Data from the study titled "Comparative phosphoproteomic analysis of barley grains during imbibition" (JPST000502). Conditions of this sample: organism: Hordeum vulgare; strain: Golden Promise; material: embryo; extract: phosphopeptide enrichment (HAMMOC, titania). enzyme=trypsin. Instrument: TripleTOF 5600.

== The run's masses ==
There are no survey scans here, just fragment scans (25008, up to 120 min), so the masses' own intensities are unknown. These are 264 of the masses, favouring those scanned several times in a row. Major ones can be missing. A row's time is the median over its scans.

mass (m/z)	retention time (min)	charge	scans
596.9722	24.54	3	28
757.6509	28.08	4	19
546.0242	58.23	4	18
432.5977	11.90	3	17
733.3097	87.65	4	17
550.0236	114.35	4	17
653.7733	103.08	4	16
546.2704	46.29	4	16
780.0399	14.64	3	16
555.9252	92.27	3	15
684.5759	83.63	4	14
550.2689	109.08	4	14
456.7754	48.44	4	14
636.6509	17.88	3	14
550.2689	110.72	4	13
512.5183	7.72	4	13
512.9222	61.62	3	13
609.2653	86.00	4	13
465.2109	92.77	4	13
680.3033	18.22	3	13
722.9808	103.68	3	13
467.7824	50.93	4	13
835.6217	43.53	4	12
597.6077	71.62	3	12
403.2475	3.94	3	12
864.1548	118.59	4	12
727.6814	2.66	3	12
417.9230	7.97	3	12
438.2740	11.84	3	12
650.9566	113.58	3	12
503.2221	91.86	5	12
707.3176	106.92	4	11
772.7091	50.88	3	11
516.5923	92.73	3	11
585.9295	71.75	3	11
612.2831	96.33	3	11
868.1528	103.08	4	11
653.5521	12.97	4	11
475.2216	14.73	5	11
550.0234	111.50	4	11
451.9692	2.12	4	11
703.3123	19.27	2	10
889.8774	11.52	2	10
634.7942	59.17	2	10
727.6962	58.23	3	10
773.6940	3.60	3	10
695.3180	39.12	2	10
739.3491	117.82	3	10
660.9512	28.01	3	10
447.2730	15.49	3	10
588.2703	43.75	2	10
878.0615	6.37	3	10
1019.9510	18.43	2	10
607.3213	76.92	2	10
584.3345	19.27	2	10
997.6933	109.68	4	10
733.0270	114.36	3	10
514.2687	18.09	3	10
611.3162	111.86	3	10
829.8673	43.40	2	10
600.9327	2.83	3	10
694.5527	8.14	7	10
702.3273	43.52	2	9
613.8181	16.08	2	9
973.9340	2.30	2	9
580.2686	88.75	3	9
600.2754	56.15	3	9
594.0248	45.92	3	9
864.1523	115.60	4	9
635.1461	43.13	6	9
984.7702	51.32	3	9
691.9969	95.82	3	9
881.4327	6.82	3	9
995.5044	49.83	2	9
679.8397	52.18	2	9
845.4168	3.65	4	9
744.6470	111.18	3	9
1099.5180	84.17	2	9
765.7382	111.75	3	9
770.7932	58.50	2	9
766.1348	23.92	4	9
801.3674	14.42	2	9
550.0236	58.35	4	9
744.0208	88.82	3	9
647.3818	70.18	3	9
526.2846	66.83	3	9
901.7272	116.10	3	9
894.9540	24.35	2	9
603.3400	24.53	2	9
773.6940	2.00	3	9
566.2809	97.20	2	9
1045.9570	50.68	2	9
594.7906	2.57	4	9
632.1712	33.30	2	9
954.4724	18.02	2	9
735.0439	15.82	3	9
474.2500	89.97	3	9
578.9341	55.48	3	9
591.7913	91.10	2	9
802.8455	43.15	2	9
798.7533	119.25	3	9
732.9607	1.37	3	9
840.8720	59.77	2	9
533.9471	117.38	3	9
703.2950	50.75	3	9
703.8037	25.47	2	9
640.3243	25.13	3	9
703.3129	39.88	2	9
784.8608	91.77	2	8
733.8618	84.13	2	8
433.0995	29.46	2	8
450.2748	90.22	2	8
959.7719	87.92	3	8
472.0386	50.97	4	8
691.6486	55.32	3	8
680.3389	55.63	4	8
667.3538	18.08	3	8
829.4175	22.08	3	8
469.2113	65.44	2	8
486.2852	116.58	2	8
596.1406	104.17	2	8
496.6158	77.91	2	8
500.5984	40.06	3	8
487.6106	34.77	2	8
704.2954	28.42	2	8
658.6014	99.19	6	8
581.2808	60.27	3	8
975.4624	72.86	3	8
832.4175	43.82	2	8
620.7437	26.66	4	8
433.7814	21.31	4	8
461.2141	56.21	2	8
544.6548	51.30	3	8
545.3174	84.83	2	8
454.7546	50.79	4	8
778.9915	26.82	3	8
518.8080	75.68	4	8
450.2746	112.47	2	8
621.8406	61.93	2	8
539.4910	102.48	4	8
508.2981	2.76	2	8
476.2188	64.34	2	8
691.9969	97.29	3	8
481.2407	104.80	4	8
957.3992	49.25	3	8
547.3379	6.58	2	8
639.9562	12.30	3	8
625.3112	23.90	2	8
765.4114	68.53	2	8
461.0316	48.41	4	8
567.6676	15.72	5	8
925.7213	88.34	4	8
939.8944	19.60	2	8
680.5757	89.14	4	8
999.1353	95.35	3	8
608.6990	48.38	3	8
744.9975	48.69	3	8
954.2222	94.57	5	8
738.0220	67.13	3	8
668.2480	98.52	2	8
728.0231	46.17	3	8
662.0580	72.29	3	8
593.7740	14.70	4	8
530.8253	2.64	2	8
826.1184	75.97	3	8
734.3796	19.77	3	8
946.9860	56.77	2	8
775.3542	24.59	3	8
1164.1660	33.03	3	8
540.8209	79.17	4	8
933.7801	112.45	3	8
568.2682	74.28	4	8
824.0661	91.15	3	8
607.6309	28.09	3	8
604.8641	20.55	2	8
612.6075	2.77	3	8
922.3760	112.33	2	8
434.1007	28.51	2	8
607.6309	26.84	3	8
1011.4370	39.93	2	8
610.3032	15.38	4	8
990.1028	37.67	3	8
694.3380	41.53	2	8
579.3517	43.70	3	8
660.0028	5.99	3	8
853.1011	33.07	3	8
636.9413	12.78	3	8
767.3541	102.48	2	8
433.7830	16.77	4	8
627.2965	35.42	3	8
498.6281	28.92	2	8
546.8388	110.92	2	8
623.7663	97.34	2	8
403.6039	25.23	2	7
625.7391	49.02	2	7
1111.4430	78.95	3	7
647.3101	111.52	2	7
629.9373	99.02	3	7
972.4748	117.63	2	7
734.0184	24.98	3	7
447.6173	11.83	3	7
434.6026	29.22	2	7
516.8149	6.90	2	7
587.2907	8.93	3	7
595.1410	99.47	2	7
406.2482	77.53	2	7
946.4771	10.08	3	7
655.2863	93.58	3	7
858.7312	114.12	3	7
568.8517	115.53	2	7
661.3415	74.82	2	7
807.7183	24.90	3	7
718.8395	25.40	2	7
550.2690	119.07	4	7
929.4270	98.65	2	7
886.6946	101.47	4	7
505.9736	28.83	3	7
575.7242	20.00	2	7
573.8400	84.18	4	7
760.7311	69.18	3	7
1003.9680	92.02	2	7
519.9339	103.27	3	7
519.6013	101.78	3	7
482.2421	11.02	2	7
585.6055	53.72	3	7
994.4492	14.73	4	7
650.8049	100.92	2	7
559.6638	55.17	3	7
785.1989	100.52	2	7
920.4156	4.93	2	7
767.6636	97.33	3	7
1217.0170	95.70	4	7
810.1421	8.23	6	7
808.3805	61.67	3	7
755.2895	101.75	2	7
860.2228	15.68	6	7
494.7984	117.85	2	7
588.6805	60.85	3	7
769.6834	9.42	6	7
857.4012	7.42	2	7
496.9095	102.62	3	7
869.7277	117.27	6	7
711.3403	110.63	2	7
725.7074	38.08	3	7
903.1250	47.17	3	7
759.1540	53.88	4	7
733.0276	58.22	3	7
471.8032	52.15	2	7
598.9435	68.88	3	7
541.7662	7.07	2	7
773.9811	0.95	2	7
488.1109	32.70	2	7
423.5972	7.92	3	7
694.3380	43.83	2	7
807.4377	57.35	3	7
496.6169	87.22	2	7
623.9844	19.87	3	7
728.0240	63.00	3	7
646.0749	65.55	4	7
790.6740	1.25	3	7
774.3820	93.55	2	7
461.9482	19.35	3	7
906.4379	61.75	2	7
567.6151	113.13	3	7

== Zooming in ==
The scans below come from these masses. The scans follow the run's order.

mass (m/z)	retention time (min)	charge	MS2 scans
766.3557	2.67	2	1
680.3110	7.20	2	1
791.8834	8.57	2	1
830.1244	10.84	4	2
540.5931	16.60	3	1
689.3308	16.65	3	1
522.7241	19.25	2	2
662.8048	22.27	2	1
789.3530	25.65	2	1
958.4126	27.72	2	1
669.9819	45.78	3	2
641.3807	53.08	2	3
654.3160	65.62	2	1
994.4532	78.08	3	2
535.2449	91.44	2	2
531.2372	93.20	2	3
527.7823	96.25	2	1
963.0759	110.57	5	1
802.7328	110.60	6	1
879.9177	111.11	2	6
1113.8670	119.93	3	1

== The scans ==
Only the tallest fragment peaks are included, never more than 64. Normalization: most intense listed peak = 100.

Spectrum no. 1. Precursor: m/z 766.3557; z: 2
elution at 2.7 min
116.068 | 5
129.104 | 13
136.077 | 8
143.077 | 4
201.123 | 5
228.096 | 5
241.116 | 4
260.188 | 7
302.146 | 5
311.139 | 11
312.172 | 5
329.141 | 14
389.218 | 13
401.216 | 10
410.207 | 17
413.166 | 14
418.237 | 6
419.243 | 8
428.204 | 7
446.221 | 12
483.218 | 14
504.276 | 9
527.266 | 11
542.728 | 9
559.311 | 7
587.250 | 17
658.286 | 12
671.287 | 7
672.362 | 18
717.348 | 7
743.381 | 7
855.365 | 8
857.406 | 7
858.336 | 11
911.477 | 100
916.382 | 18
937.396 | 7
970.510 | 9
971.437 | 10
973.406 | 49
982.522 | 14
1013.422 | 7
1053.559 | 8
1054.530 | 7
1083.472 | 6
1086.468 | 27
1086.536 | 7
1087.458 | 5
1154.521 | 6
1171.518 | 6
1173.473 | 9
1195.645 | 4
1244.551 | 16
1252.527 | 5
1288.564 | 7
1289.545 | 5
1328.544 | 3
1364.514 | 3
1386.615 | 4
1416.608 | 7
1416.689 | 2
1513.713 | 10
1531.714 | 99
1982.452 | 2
ID: TGSTVIGGTSS[+79.9663]PYKP
Match probability: 0.75
Competing matches: TGSTVIGGTSSPY[+79.9663]KP - 0.15
The fragments leave the site open.
Labelled peaks (best match):
- 116.068: y1
- 136.077: imm Y
- 228.096: b3-H2O
- 329.141: b4-H2O
- 389.218: y3-H2O
- 446.221: b5
- 504.276: y4
- 559.311: b6
- 671.287: y5
- 916.382: y8
- 973.406: y9
- 1086.468: y10
- 1288.564: b13
- 1531.714: parent

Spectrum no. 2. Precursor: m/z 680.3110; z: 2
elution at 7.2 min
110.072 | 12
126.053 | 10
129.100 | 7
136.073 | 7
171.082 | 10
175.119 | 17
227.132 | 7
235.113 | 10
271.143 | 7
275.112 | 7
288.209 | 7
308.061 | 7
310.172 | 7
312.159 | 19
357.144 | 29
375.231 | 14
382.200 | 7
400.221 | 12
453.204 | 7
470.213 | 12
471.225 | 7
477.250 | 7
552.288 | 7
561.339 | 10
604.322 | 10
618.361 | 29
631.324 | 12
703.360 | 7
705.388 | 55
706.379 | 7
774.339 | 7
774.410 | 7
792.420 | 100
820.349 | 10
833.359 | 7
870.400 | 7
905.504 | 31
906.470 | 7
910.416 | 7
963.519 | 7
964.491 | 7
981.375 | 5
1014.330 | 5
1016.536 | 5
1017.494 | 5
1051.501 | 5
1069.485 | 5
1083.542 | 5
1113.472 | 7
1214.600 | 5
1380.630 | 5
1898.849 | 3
ID: SAS[+79.9663]ELSSGSVSLR
Match probability: 0.85
Competing matches: S[+79.9663]ASELSSGSVSLR - 0.10
The fragments leave the site open.
Labelled peaks (best match):
- 175.119: y1
- 308.061: b3-H2O
- 357.144: b4-H3PO4
- 375.231: y3
- 552.288: y11-H3PO4²⁺
- 561.339: y5
- 618.361: y6
- 631.324: parent-H3PO4²⁺
- 705.388: y7
- 774.410: y8-H2O
- 792.420: y8
- 905.504: y9
- 1016.536: y10-H2O

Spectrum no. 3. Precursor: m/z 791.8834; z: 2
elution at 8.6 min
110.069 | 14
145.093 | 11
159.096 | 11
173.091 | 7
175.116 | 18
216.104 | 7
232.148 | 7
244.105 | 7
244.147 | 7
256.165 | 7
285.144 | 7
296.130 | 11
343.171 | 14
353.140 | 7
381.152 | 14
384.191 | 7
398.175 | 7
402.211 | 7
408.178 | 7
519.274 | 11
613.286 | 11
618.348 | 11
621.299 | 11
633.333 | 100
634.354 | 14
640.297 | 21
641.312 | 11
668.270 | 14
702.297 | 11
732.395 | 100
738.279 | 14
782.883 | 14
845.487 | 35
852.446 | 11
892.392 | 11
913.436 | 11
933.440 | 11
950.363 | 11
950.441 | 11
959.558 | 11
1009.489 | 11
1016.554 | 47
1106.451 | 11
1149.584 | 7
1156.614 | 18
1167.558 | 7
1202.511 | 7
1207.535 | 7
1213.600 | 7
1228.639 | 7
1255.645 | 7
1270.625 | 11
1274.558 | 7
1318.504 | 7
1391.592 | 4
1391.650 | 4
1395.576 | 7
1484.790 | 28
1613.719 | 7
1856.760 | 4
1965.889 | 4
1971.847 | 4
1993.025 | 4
ID: ITNS[+79.9663]AGNIVGGSSIGR
Match probability: 0.85
Labelled peaks:
- 175.116: y1
- 633.333: y7
- 640.297: b7-H3PO4
- 732.395: y8
- 738.279: b7
- 782.883: parent-H2O²⁺
- 845.487: y9
- 852.446: b9-H3PO4
- 950.441: b9
- 1016.554: y11
- 1156.614: y13-H3PO4
- 1270.625: y14-H3PO4

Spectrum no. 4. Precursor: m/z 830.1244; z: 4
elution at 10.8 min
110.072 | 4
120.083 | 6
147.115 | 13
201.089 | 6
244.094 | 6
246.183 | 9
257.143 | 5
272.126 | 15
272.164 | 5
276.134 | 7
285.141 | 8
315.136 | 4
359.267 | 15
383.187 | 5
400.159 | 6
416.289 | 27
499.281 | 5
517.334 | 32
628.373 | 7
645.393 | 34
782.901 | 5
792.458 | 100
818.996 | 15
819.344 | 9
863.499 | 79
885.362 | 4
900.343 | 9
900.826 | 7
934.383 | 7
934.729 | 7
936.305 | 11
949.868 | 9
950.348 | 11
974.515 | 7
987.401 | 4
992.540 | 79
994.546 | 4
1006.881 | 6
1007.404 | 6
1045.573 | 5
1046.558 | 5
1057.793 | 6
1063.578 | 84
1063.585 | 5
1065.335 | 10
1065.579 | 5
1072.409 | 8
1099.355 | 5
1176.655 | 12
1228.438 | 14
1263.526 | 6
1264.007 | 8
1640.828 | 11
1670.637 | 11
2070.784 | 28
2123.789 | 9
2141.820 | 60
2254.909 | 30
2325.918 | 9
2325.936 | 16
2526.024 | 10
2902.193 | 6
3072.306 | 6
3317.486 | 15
ID: HFDC[+305.0682]AADYKNEAEVGDALAEAFQTGLVK
Match probability: 0.85
Labelled peaks:
- 110.072: imm H
- 120.083: imm F
- 147.115: y1
- 244.094: NE internal
- 246.183: y2
- 257.143: a2
- 272.126: VGD internal
- 276.134: FQ internal
- 359.267: y3
- 400.159: b3
- 416.289: y4
- 517.334: y5
- 628.373: y6-NH3
- 645.393: y6
- 792.458: y7
- 818.996: b20³⁺
- 863.499: y8
- 900.343: b13²⁺
- 934.383: b23³⁺
- 949.868: b14²⁺
- 974.515: y9-H2O
- 992.540: y9
- 1045.573: y10-H2O
- 1046.558: y10-NH3
- 1057.793: b27³⁺
- 1063.578: y10
- 1065.335: b7
- 1176.655: y11
- 1263.526: b21²⁺
- 1670.637: b12
- 2070.784: b16
- 2123.789: b17-H2O
- 2141.820: b17
- 2254.909: b18
- 2325.936: b19
- 2526.024: b21
- 2902.193: b24
- 3072.306: b26
- 3317.486: parent

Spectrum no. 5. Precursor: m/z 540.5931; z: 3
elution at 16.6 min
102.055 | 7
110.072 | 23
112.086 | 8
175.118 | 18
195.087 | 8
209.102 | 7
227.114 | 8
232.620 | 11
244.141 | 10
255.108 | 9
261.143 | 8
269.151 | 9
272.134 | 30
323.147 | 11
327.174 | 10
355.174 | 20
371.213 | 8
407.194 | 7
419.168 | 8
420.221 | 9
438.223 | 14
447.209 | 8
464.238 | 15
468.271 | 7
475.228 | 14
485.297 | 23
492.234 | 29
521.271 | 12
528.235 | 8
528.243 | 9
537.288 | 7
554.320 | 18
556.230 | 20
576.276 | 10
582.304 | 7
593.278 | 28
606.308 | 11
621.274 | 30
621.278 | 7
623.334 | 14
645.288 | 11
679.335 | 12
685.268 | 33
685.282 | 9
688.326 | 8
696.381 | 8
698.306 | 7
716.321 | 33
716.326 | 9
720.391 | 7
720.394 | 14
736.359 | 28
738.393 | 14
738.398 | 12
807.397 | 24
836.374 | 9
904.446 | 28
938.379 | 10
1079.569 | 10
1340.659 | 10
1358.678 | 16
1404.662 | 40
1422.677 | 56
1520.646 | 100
ID: AHGHGANAPAGGTTASSR
Match probability: 0.99
Labelled peaks:
- 110.072: imm H
- 112.086: imm R-NH3
- 175.118: y1
- 209.102: b2
- 244.141: y2-H2O
- 323.147: b7²⁺
- 407.194: b9²⁺
- 420.221: y4
- 521.271: y5
- 645.288: b7
- 679.335: y7
- 688.326: a8
- 698.306: b8-H2O
- 716.321: b8
- 736.359: y8
- 807.397: y9
- 904.446: y10

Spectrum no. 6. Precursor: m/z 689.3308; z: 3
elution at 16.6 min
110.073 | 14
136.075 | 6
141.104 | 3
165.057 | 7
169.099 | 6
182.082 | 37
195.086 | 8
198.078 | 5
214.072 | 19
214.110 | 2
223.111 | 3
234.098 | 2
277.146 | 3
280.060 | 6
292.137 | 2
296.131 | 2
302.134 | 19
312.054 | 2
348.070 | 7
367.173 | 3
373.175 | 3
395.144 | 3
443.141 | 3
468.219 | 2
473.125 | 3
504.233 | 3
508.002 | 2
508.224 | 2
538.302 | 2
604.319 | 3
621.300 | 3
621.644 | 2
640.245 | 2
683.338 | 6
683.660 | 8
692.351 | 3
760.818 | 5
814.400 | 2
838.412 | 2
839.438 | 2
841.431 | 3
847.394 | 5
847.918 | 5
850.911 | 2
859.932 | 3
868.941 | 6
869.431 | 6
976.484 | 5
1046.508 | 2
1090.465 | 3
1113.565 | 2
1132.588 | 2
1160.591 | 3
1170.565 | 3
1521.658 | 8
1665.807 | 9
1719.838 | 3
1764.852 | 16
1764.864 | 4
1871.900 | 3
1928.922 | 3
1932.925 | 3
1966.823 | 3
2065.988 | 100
ID: HGTAHTGPHGHHRPAAAAPAD
Match probability: 0.99
Labelled peaks:
- 110.073: imm H
- 195.086: b2
- 296.131: b3
- 302.134: y3
- 367.173: b4
- 373.175: y4
- 468.219: b10-H2O²⁺
- 504.233: b5
- 683.338: y8
- 683.660: parent-NH3³⁺
- 838.412: b17-H2O²⁺
- 839.438: y9
- 976.484: y10
- 1113.565: y11
- 1170.565: y12
- 1764.852: b18
- 1871.900: y19
- 1928.922: y20
- 1932.925: b20
- 2065.988: parent

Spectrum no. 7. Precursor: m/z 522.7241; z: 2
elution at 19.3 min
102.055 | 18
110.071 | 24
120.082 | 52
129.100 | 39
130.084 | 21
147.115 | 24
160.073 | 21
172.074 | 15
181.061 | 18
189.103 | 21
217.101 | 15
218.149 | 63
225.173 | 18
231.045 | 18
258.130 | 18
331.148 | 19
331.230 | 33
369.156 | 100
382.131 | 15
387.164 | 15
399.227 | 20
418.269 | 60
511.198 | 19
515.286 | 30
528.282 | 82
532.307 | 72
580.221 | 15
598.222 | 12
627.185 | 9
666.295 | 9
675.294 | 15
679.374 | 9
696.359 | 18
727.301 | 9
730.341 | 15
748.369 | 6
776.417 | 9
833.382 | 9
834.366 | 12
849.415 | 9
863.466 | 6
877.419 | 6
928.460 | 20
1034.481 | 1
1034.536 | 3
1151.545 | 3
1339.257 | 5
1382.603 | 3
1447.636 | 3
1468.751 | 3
ID: [-17.0265]-QS[+79.9663]SFNSLAK
Match probability: 0.75
Competing matches: [-17.0265]-QSS[+79.9663]FNSLAK - 0.20
The fragments leave the site open.
Labelled peaks (best match):
- 120.082: imm F
- 129.100: y1-H2O
- 130.084: y1-NH3
- 147.115: y1
- 181.061: b2-H3PO4
- 218.149: y2
- 331.230: y3
- 418.269: y4
- 515.286: y5-NH3
- 532.307: y5
- 627.185: b5
- 679.374: y6

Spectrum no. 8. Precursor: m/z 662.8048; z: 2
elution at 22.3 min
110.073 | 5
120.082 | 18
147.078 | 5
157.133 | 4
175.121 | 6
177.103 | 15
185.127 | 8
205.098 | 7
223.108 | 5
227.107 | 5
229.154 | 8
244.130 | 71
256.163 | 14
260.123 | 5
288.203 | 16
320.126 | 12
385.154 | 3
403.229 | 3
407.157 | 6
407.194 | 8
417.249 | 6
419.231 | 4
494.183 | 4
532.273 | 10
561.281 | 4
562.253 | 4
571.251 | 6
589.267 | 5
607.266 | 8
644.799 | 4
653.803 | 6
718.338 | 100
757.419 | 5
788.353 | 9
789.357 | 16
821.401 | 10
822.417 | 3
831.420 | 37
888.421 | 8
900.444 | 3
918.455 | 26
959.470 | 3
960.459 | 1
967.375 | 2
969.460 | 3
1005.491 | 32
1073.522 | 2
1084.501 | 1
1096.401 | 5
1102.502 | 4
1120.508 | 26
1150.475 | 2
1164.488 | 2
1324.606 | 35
ID: GFDSSLGEDEIR
Match probability: 0.99
Labelled peaks:
- 120.082: imm F
- 175.121: y1
- 177.103: a2
- 205.098: b2
- 288.203: y2
- 320.126: b3
- 407.157: b4
- 417.249: y3
- 494.183: b5
- 532.273: y4
- 589.267: b6-H2O
- 607.266: b6
- 653.803: parent-H2O²⁺
- 718.338: y6
- 831.420: y7
- 900.444: y8-H2O
- 918.455: y8
- 1005.491: y9
- 1102.502: y10-H2O
- 1120.508: y10
- 1150.475: b11
- 1324.606: parent

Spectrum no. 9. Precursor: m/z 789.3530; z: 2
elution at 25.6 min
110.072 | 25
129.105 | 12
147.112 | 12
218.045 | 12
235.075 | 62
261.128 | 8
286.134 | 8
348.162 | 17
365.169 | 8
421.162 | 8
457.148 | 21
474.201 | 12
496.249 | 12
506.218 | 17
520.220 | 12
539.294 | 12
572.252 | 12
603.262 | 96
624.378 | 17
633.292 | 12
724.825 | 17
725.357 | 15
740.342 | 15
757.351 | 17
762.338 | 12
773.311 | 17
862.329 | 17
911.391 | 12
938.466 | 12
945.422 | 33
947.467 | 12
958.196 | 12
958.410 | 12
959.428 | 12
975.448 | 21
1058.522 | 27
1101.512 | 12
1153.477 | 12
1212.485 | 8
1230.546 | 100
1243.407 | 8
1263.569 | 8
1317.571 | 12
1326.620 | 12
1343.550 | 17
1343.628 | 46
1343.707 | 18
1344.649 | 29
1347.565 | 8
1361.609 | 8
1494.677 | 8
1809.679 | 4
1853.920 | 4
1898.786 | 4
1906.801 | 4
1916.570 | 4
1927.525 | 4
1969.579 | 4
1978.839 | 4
ID: SM[+15.9949]LGDIDNLPDEDK
Match probability: 0.45
Competing matches: SM[+15.9949]LGDLDNLPDEDK - 0.45
I/L variants: identical fragment masses.
Labelled peaks (best match):
- 147.112: y1
- 235.075: b2
- 261.128: M[+15.9949]L internal
- 348.162: b3
- 506.218: y4
- 603.262: y5
- 633.292: b6
- 757.351: parent-CH4SO²⁺
- 945.422: y8
- 958.410: b9-NH3
- 975.448: b9
- 1230.546: y11
- 1326.620: y12-NH3
- 1343.628: y12

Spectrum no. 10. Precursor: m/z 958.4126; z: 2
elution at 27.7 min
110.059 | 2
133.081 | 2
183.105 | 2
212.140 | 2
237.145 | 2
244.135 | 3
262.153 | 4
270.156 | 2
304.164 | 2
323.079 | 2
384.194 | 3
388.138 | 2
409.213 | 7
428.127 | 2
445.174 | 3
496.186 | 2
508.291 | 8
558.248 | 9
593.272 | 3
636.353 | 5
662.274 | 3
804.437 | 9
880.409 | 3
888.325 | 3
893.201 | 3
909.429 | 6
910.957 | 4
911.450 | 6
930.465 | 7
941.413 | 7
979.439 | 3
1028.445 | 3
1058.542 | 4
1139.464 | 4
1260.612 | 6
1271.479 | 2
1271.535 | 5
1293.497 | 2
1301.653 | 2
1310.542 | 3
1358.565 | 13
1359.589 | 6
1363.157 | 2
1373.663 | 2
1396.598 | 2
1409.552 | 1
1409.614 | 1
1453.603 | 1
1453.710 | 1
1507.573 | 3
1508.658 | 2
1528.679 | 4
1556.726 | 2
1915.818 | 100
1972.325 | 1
ID: GNDTGISDQGS[+79.9663]PAQVFSR
Match probability: 0.99
Labelled peaks:
- 262.153: y2
- 409.213: y3
- 445.174: b5
- 508.291: y4
- 558.248: b6
- 636.353: y5
- 804.437: y7
- 909.429: parent-H3PO4²⁺
- 930.465: y9-H3PO4
- 1028.445: y9
- 1058.542: y10-H3PO4
- 1260.612: y12-H3PO4
- 1271.535: y11
- 1310.542: b14-H3PO4
- 1358.565: y12
- 1373.663: y13-H3PO4
- 1409.614: b15-H3PO4
- 1528.679: y14
- 1556.726: b16-H3PO4
- 1915.818: parent

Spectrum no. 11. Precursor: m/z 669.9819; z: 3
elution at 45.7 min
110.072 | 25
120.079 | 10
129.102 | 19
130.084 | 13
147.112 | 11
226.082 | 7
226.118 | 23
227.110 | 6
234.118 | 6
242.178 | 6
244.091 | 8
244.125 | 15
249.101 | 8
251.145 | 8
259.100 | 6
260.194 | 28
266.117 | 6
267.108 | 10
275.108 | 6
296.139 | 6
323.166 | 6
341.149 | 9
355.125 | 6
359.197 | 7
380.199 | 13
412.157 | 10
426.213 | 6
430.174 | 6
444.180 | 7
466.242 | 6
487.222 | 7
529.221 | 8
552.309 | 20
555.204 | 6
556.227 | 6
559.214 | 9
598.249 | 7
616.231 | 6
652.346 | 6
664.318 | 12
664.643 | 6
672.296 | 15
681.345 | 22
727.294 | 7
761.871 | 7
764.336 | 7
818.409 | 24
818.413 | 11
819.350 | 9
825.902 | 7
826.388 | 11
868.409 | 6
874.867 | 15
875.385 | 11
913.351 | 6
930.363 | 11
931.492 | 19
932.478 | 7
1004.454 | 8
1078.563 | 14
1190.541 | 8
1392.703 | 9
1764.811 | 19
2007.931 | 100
ID: DKNEEENAFLHEYELK
Match probability: 0.99
Labelled peaks:
- 110.072: imm H
- 120.079: imm F
- 129.102: y1-H2O
- 147.112: y1
- 226.082: NE-H2O internal
- 226.118: b2-H2O
- 244.091: NE internal
- 244.125: b2
- 249.101: HE-H2O internal
- 260.194: y2
- 267.108: HE internal
- 341.149: b3-NH3
- 430.174: b7²⁺
- 466.242: y7²⁺
- 487.222: b4
- 552.309: y4
- 559.214: HEYE internal
- 598.249: b5-H2O
- 664.318: parent-NH3³⁺
- 681.345: y5
- 727.294: b6-H2O
- 818.409: y6
- 825.902: y13²⁺
- 874.867: b14²⁺
- 913.351: b8-NH3
- 930.363: b8
- 931.492: y7
- 1078.563: y8
- 1190.541: b10
- 1392.703: y11
- 1764.811: y14
- 2007.931: parent

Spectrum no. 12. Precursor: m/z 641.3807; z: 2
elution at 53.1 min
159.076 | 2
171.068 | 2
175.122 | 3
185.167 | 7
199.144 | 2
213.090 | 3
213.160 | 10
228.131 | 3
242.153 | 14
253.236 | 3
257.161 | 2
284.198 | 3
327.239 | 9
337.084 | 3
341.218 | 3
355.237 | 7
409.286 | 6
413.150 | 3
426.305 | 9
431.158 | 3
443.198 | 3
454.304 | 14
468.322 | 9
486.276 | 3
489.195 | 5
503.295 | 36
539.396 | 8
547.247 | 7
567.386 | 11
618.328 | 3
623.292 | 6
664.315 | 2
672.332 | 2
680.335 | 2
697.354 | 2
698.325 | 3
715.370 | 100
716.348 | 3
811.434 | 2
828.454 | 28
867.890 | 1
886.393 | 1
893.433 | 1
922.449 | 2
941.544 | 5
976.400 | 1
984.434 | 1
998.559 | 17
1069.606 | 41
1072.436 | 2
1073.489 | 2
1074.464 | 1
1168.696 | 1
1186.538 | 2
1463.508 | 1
ID: LVAGLIPDAGTVR
Match probability: 0.99
Labelled peaks:
- 159.076: GT internal
- 175.122: y1
- 185.167: a2
- 213.160: b2
- 242.153: AGL internal
- 257.161: y2-NH3
- 284.198: b3
- 341.218: b4
- 355.237: AGLI internal
- 426.305: a5
- 454.304: b5
- 486.276: y5-NH3
- 503.295: y5
- 539.396: a6
- 567.386: b6
- 618.328: y6
- 697.354: y7-H2O
- 715.370: y7
- 811.434: y8-NH3
- 828.454: y8
- 941.544: y9
- 998.559: y10
- 1069.606: y11

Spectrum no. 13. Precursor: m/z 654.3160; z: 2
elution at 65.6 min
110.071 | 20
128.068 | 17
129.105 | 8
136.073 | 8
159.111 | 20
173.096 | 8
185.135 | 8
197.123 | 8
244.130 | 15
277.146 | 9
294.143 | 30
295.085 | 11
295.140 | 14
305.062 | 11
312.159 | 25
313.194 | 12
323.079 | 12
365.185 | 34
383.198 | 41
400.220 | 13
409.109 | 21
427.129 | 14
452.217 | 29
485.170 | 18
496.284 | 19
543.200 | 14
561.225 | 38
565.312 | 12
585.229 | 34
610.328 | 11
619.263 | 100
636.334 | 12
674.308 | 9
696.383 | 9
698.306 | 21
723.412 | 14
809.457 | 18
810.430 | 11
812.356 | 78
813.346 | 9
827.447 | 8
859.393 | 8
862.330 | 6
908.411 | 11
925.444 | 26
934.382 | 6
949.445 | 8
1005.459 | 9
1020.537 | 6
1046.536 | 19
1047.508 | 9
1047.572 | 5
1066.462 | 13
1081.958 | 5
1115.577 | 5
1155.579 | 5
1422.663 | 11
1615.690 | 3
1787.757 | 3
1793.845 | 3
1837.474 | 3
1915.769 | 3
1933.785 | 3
ID: [-17.0265]-QISALNISSPS[+79.9663]K
Match probability: 0.60
Competing matches: [-17.0265]-QISALNISS[+79.9663]PSK - 0.40
The fragments leave the site open.
Labelled peaks (best match):
- 294.143: b3-H2O
- 312.159: b3
- 313.194: y3-H3PO4
- 365.185: b4-H2O
- 383.198: b4
- 400.220: y4-H3PO4
- 496.284: b5
- 585.229: y5
- 610.328: b6
- 698.306: y6
- 723.412: b7
- 810.430: b8
- 812.356: y7
- 827.447: y8-H3PO4
- 908.411: y8-NH3
- 925.444: y8
- 1066.462: y10-NH3

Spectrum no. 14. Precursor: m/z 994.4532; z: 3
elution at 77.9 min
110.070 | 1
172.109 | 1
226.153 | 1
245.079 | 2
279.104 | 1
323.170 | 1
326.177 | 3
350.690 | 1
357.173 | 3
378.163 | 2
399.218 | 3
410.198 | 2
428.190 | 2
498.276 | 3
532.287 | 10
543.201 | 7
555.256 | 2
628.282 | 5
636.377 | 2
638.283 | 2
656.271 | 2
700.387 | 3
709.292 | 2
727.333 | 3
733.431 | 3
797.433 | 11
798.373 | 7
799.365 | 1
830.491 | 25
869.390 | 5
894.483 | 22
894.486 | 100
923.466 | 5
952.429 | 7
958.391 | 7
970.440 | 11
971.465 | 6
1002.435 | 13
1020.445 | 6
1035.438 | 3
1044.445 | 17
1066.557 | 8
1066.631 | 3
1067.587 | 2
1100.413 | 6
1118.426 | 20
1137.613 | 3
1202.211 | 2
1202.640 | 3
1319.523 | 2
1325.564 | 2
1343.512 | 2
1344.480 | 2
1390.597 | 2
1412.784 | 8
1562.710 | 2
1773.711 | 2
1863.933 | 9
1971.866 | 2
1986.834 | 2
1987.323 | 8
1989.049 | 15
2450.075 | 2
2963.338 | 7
ID: S[+79.9663]SSLAAM[+15.9949]C[+57.0215]TLPGASDDLAAATPPPAPLM[+15.9949]R
Match probability: 0.50
Competing matches: SSS[+79.9663]LAAM[+15.9949]C[+57.0215]TLPGASDDLAAATPPPAPLM[+15.9949]R - 0.20; SS[+79.9663]SLAAM[+15.9949]C[+57.0215]TLPGASDDLAAATPPPAPLM[+15.9949]R - 0.15; SSSLAAM[+15.9949]C[+57.0215]T[+79.9663]LPGASDDLAAATPPPAPLM[+15.9949]R - 0.05
The fragments leave the site open.
Labelled peaks (best match):
- 350.690: y6²⁺
- 357.173: b4-H3PO4
- 399.218: y7²⁺
- 498.276: y9²⁺
- 532.287: y4
- 543.201: PGASDD internal
- 700.387: y6
- 733.431: y7-CH4SO
- 797.433: y7
- 830.491: y8-CH4SO
- 894.486: y8
- 923.466: y19-H2O²⁺
- 1020.445: b10-H3PO4
- 1066.557: y10
- 1100.413: b10-H2O
- 1118.426: b10
- 1137.613: y11
- 1343.512: b13
- 1773.711: b17
- 1863.933: y19
- 1986.834: b20
- 2450.075: b25

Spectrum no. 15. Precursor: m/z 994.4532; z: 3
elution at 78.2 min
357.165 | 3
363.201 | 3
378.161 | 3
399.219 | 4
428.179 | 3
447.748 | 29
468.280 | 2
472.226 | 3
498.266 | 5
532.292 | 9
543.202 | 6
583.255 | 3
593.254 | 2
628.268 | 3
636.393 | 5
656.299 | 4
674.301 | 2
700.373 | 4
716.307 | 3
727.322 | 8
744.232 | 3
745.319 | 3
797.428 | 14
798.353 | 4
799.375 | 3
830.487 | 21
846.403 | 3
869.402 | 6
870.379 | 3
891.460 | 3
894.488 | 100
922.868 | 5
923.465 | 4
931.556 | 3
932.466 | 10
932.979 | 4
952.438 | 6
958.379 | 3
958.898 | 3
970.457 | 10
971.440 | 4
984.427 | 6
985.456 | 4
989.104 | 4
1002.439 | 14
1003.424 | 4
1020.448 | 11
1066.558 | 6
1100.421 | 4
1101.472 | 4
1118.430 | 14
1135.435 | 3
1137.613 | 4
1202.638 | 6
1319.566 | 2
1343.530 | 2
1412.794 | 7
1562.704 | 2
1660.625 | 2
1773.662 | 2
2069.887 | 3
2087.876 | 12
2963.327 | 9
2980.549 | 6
ID: S[+79.9663]SSLAAM[+15.9949]C[+57.0215]TLPGASDDLAAATPPPAPLM[+15.9949]R
Match probability: 0.45
Competing matches: SSS[+79.9663]LAAM[+15.9949]C[+57.0215]TLPGASDDLAAATPPPAPLM[+15.9949]R - 0.20; SS[+79.9663]SLAAM[+15.9949]C[+57.0215]TLPGASDDLAAATPPPAPLM[+15.9949]R - 0.15; SSSLAAM[+15.9949]C[+57.0215]T[+79.9663]LPGASDDLAAATPPPAPLM[+15.9949]R - 0.10
The fragments leave the site open.
Labelled peaks (best match):
- 363.201: PPPA internal
- 399.219: y7²⁺
- 428.179: PGASD internal
- 447.748: y8²⁺
- 472.226: C[+57.0215]TLP internal
- 498.266: y9²⁺
- 532.292: y4
- 543.202: PGASDD internal
- 700.373: y6
- 797.428: y7
- 830.487: y8-CH4SO
- 894.488: y8
- 923.465: y19-H2O²⁺
- 932.466: y19²⁺
- 1020.448: b10-H3PO4
- 1066.558: y10
- 1100.421: b10-H2O
- 1118.430: b10
- 1137.613: y11
- 1343.530: b13
- 1660.625: b16
- 2069.887: b21-H2O
- 2087.876: b21

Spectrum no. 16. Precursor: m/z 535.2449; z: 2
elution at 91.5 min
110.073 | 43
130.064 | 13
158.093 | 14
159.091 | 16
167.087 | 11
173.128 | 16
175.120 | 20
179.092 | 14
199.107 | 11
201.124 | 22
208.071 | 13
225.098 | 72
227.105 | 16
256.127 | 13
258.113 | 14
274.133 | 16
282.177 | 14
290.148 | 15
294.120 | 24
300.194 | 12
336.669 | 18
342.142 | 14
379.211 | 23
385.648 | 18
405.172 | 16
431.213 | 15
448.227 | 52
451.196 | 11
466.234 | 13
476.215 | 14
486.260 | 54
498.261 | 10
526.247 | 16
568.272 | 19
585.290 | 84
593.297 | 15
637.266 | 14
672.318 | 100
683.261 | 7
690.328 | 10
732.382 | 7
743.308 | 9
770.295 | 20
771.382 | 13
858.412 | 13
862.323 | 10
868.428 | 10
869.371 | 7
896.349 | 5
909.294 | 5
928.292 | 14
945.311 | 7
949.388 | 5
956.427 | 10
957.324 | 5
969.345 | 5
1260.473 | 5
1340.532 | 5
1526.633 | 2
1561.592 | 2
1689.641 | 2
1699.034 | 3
ID: LSVSHS[+79.9663]FGR
Match probability: 0.99
Labelled peaks:
- 110.073: imm H
- 158.093: y1-NH3
- 173.128: a2
- 175.120: y1
- 201.124: b2
- 225.098: SH internal
- 282.177: b3-H2O
- 300.194: b3
- 336.669: y6-H3PO4²⁺
- 342.142: y5²⁺
- 379.211: y3
- 385.648: y6²⁺
- 448.227: y4-H3PO4
- 486.260: parent-H3PO4²⁺
- 526.247: parent-H2O²⁺
- 585.290: y5-H3PO4
- 593.297: b6-H3PO4
- 672.318: y6-H3PO4
- 683.261: y5
- 770.295: y6
- 771.382: y7-H3PO4
- 858.412: y8-H3PO4
- 869.371: y7

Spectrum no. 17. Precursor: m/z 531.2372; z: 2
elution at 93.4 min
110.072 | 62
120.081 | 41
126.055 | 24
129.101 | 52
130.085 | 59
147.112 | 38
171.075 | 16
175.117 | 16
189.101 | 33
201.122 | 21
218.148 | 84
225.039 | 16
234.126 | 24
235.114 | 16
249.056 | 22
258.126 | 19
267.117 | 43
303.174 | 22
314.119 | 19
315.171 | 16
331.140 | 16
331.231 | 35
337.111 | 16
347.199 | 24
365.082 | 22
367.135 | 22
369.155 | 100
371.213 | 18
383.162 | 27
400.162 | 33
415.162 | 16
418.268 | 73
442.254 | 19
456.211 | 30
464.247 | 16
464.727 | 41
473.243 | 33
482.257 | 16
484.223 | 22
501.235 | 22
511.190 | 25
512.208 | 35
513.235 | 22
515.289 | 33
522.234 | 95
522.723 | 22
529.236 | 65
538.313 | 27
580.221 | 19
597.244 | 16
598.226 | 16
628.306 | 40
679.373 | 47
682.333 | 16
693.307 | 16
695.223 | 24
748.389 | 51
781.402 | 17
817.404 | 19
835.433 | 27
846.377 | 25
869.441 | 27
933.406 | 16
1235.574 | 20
ID: QSS[+79.9663]FNSLAK
Match probability: 0.90
Competing matches: QS[+79.9663]SFNSLAK - 0.10
The fragments leave the site open.
Labelled peaks (best match):
- 120.081: imm F
- 129.101: y1-H2O
- 130.085: y1-NH3
- 147.112: y1
- 201.122: y2-NH3
- 218.148: y2
- 331.231: y3
- 365.082: b3-H2O
- 418.268: y4
- 482.257: parent-H3PO4²⁺
- 515.289: y5-NH3
- 522.234: parent-H2O²⁺
- 522.723: parent-NH3²⁺
- 679.373: y6
- 748.389: y7-H3PO4
- 835.433: y8-H3PO4
- 846.377: y7
- 933.406: y8

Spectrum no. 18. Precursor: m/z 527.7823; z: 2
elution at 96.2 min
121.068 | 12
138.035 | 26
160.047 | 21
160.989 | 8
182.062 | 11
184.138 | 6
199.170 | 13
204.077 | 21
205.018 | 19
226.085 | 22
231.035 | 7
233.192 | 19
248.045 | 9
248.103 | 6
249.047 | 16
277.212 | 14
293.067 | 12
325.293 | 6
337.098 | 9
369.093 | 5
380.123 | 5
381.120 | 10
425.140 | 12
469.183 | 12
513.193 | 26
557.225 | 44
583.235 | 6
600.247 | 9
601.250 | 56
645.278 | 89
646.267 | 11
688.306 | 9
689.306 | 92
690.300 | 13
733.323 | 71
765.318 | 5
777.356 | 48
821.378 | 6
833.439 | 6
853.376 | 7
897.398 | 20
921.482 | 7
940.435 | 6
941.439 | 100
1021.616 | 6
ID: no confident match

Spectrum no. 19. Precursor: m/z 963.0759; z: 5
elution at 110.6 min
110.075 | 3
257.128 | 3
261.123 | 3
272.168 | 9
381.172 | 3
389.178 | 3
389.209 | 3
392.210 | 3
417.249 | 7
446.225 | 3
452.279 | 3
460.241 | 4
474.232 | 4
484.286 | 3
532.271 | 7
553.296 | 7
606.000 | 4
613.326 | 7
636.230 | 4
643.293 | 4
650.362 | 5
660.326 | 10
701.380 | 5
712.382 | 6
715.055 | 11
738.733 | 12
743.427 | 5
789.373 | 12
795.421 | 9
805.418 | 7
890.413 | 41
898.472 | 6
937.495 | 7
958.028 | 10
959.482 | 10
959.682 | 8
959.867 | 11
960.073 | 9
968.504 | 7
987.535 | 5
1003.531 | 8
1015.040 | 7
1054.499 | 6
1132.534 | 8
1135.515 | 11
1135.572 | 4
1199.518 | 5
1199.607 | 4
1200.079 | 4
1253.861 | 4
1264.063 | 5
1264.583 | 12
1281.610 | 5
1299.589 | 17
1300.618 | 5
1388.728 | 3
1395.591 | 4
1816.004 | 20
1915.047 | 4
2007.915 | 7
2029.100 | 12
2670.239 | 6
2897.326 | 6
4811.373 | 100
ID: RVVEEVANAHGGRVDILVNNAAEQYVRPC[+305.0682]ITEITEQDLER
Match probability: 0.80
Labelled peaks:
- 417.249: y3
- 484.286: b4
- 532.271: y4
- 553.296: b10²⁺
- 606.000: b17³⁺
- 613.326: b5
- 643.293: y5-NH3
- 660.326: y5
- 715.055: b20³⁺
- 738.733: b21³⁺
- 789.373: y6
- 795.421: b15²⁺
- 805.418: b23³⁺
- 890.413: y7
- 958.028: b18²⁺
- 959.482: parent-H2O⁵⁺
- 959.682: parent-NH3⁵⁺
- 968.504: b9
- 987.535: b27³⁺
- 1015.040: b19²⁺
- 1132.534: y9
- 1135.515: y16²⁺
- 1264.063: y18²⁺
- 1299.589: y19²⁺
- 1816.004: b17
- 1915.047: b18
- 2007.915: y14
- 2029.100: b19
- 2897.326: y22

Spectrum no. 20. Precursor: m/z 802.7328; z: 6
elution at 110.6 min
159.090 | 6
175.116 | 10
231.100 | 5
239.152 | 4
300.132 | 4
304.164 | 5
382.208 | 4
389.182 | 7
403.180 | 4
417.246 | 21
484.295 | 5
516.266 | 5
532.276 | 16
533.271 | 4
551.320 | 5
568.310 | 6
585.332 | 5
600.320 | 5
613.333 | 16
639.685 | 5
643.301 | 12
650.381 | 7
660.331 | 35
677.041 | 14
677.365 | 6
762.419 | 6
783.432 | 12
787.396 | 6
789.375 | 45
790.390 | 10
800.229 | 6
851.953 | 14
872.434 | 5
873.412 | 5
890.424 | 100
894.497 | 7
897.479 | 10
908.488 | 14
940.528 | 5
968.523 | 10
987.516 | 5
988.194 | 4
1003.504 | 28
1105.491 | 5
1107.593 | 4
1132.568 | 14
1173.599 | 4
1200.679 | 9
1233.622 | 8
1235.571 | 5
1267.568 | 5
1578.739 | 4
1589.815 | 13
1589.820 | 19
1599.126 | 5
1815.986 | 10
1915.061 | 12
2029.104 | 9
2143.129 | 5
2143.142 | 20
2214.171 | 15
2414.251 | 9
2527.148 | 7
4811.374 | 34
ID: RVVEEVANAHGGRVDILVNNAAEQYVRPC[+305.0682]ITEITEQDLER
Match probability: 0.75
Labelled peaks:
- 175.116: y1
- 231.100: TE internal
- 239.152: b2-NH3
- 300.132: NNA internal
- 304.164: y2
- 417.246: y3
- 484.295: b4
- 532.276: y4
- 568.310: b16³⁺
- 585.332: a5
- 613.333: b5
- 643.301: y5-NH3
- 660.331: y5
- 677.041: b19³⁺
- 762.419: b22³⁺
- 783.432: b7
- 789.375: y6
- 851.953: b16²⁺
- 873.412: y7-NH3
- 890.424: y7
- 897.479: b8
- 908.488: b17²⁺
- 940.528: a9
- 968.523: b9
- 987.516: b27³⁺
- 1003.504: y8
- 1107.593: b21²⁺
- 1132.568: y9
- 1589.815: b15
- 1815.986: b17
- 1915.061: b18
- 2029.104: b19
- 2143.142: b20
- 2214.171: b21
- 2414.251: b23
- 2527.148: y18
- 4811.374: parent

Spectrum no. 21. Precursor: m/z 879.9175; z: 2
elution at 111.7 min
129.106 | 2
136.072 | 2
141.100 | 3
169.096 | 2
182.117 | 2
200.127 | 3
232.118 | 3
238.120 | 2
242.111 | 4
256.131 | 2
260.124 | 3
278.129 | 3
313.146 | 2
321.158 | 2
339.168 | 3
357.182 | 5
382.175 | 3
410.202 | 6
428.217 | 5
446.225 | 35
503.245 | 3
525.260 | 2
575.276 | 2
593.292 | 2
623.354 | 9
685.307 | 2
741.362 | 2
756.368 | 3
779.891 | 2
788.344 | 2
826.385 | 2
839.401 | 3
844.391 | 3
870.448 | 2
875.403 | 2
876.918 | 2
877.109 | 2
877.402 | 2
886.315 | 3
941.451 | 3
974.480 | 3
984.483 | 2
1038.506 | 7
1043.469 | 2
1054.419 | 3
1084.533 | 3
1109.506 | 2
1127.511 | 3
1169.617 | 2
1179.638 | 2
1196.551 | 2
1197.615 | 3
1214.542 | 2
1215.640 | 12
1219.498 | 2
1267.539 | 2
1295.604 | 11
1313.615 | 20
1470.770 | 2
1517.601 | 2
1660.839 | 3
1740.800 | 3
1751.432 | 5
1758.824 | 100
ID: KLPSQS[+79.9663]PPPDSVPASTA
Match probability: 0.85
Competing matches: KLPS[+79.9663]QSPPPDSVPASTA - 0.10
The fragments leave the site open.
Labelled peaks (best match):
- 260.124: y3-H2O
- 428.217: y5-H2O
- 446.225: y5
- 593.292: PPPDSV internal
- 623.354: b6-H3PO4
- 741.362: b14²⁺
- 826.385: y9-H2O
- 844.391: y9
- 941.451: y10
- 1038.506: y11
- 1109.506: b10-H2O
- 1127.511: b10
- 1196.551: b11-H2O
- 1214.542: b11
- 1215.640: b12-H3PO4
- 1295.604: b12-H2O
- 1313.615: b12
- 1470.770: b15-H3PO4
- 1758.824: parent

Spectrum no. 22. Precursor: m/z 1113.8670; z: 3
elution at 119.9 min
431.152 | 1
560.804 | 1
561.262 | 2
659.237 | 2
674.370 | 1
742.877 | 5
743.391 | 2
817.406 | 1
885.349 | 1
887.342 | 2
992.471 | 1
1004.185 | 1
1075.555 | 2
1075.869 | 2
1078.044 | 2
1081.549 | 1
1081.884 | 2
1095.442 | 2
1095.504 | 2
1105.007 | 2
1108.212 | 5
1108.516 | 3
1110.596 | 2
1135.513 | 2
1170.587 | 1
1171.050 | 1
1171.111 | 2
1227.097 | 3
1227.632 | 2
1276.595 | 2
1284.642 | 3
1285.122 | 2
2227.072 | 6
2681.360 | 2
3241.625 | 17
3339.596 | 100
ID: S[+79.9663]YTNLLDLANGNLSALDYGGSGGGGGGRPPRPR
Match probability: 0.30
Competing matches: SYT[+79.9663]NLLDLANGNLSALDYGGSGGGGGGRPPRPR - 0.20; SY[+79.9663]TNLLDLANGNLSALDYGGSGGGGGGRPPRPR - 0.05
The fragments leave the site open.
Labelled peaks (best match):
- 560.804: y12²⁺
- 561.262: b5-H3PO4
- 659.237: b5
- 742.877: y16²⁺
- 887.342: b7
- 1078.044: y23²⁺
- 1108.212: parent-NH3³⁺
- 1170.587: y25²⁺
- 1284.642: y27²⁺
- 2681.360: y28
- 3339.596: parent

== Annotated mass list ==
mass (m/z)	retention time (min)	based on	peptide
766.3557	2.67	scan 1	TGSTVIGGTSS[+79.9663]PYKP (site uncertain)
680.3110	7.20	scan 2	SAS[+79.9663]ELSSGSVSLR (site uncertain)
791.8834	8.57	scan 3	ITNS[+79.9663]AGNIVGGSSIGR
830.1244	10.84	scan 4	HFDC[+305.0682]AADYKNEAEVGDALAEAFQTGLVK
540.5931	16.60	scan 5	AHGHGANAPAGGTTASSR
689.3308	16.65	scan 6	HGTAHTGPHGHHRPAAAAPAD
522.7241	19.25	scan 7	[-17.0265]-QS[+79.9663]SFNSLAK (site uncertain)
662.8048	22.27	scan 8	GFDSSLGEDEIR
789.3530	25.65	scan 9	SM[+15.9949]LGDIDNLPDEDK (I or L uncertain)
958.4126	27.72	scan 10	GNDTGISDQGS[+79.9663]PAQVFSR
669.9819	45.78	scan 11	DKNEEENAFLHEYELK
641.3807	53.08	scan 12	LVAGLIPDAGTVR
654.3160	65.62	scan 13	[-17.0265]-QISALNISSPS[+79.9663]K (site uncertain)
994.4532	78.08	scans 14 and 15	S[+79.9663]SSLAAM[+15.9949]C[+57.0215]TLPGASDDLAAATPPPAPLM[+15.9949]R (site uncertain)
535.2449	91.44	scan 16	LSVSHS[+79.9663]FGR
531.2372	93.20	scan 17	QSS[+79.9663]FNSLAK (site uncertain)
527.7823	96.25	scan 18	unlabelled
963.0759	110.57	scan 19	RVVEEVANAHGGRVDILVNNAAEQYVRPC[+305.0682]ITEITEQDLER (uncertain)
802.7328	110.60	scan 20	RVVEEVANAHGGRVDILVNNAAEQYVRPC[+305.0682]ITEITEQDLER (uncertain)
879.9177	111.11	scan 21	KLPSQS[+79.9663]PPPDSVPASTA (site uncertain)
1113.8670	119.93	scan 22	S[+79.9663]YTNLLDLANGNLSALDYGGSGGGGGGRPPRPR (only a guess)